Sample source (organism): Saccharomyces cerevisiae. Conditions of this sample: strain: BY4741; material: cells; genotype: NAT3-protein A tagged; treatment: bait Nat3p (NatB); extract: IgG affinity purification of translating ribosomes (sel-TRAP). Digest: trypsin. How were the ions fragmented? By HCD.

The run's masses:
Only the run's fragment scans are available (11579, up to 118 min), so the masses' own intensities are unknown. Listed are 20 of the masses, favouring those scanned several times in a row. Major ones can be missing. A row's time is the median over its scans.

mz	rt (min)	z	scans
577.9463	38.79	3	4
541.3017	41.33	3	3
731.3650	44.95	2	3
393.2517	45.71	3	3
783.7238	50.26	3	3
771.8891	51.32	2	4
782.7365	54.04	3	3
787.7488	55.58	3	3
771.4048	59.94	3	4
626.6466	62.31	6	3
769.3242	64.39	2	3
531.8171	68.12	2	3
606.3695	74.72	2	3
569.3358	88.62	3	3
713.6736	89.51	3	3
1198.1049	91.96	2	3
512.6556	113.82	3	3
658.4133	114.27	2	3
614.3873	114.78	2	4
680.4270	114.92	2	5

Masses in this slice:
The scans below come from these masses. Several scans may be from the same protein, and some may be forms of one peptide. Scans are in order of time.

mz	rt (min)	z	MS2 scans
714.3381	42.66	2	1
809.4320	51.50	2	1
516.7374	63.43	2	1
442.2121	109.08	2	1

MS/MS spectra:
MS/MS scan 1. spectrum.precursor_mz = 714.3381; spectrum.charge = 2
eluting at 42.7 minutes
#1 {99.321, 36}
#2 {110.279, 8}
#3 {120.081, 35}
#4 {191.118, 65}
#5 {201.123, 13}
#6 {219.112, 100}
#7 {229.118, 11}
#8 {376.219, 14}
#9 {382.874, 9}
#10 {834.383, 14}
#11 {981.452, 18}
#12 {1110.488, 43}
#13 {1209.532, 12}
Leading candidate: AFVEFEEAESAAK
Chance of being right: 90%
Other contenders: none close
Ions assigned:
#1 {99.321, 36} n/a
#2 {110.279, 8} n/a
#3 {120.081, 35} Imm-F
#4 {191.118, 65} a(2)
#5 {201.123, 13} y(2)-NH3
#6 {219.112, 100} b(2)
#7 {229.118, 11} int VE
#8 {376.219, 14} y(4)
#9 {382.874, 9} n/a
#10 {834.383, 14} y(8)
#11 {981.452, 18} y(9)
#12 {1110.488, 43} y(10)
#13 {1209.532, 12} n/a

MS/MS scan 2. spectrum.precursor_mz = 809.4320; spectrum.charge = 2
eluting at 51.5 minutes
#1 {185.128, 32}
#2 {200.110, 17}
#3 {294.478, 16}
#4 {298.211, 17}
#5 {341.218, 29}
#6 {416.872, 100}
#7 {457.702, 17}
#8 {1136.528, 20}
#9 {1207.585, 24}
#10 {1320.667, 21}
Leading candidate: ALILADSEIEISSEK
Chance of being right: 90%
Other contenders: none close
Ions assigned:
#1 {185.128, 32} b(2)
#2 {200.110, 17} n/a
#3 {294.478, 16} n/a
#4 {298.211, 17} b(3)
#5 {341.218, 29} n/a
#6 {416.872, 100} n/a
#7 {457.702, 17} n/a
#8 {1136.528, 20} y(10)
#9 {1207.585, 24} y(11)
#10 {1320.667, 21} y(12)

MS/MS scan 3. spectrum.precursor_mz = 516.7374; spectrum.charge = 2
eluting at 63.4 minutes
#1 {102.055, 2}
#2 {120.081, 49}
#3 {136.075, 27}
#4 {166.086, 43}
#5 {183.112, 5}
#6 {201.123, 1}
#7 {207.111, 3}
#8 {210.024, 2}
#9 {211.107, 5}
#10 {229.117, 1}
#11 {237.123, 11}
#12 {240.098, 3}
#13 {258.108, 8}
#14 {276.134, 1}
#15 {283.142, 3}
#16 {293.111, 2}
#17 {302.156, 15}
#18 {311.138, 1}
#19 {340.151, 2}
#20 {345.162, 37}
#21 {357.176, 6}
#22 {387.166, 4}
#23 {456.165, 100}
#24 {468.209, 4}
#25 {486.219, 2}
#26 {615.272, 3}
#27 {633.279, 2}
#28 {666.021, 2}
Leading candidate: EVEQFYAF
Chance of being right: 99%
Other contenders: none close
Ions assigned:
#1 {102.055, 2} a(1)
#2 {120.081, 49} Imm-F
#3 {136.075, 27} Imm-Y
#4 {166.086, 43} y(1)
#5 {183.112, 5} n/a
#6 {201.123, 1} a(2)
#7 {207.111, 3} n/a
#8 {210.024, 2} n/a
#9 {211.107, 5} b(2)-H2O
#10 {229.117, 1} b(2)
#11 {237.123, 11} y(2)
#12 {240.098, 3} int EQ-H2O
#13 {258.108, 8} int EQ
#14 {276.134, 1} int QF
#15 {283.142, 3} int FY-CO
#16 {293.111, 2} n/a
#17 {302.156, 15} n/a
#18 {311.138, 1} int FY
#19 {340.151, 2} b(3)-H2O
#20 {345.162, 37} n/a
#21 {357.176, 6} int VEQ
#22 {387.166, 4} n/a
#23 {456.165, 100} n/a
#24 {468.209, 4} b(4)-H2O
#25 {486.219, 2} b(4)
#26 {615.272, 3} b(5)-H2O
#27 {633.279, 2} b(5)
#28 {666.021, 2} n/a

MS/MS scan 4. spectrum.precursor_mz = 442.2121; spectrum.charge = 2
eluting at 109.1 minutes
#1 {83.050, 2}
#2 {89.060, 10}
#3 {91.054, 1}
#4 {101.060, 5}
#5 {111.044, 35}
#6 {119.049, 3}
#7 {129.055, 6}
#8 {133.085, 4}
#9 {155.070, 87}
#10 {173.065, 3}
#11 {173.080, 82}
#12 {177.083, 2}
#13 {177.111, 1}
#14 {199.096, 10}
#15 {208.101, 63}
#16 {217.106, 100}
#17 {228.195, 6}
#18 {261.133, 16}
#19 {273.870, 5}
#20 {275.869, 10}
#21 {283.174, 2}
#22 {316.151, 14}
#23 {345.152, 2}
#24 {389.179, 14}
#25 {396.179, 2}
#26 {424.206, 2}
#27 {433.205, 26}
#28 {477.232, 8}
Leading candidate: not identified

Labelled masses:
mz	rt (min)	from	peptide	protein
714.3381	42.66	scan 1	AFVEFEEAESAAK	NPL3
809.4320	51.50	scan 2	ALILADSEIEISSEK	RPP1A
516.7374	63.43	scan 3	EVEQFYAF	ZUO1
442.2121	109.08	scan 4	unlabelled	-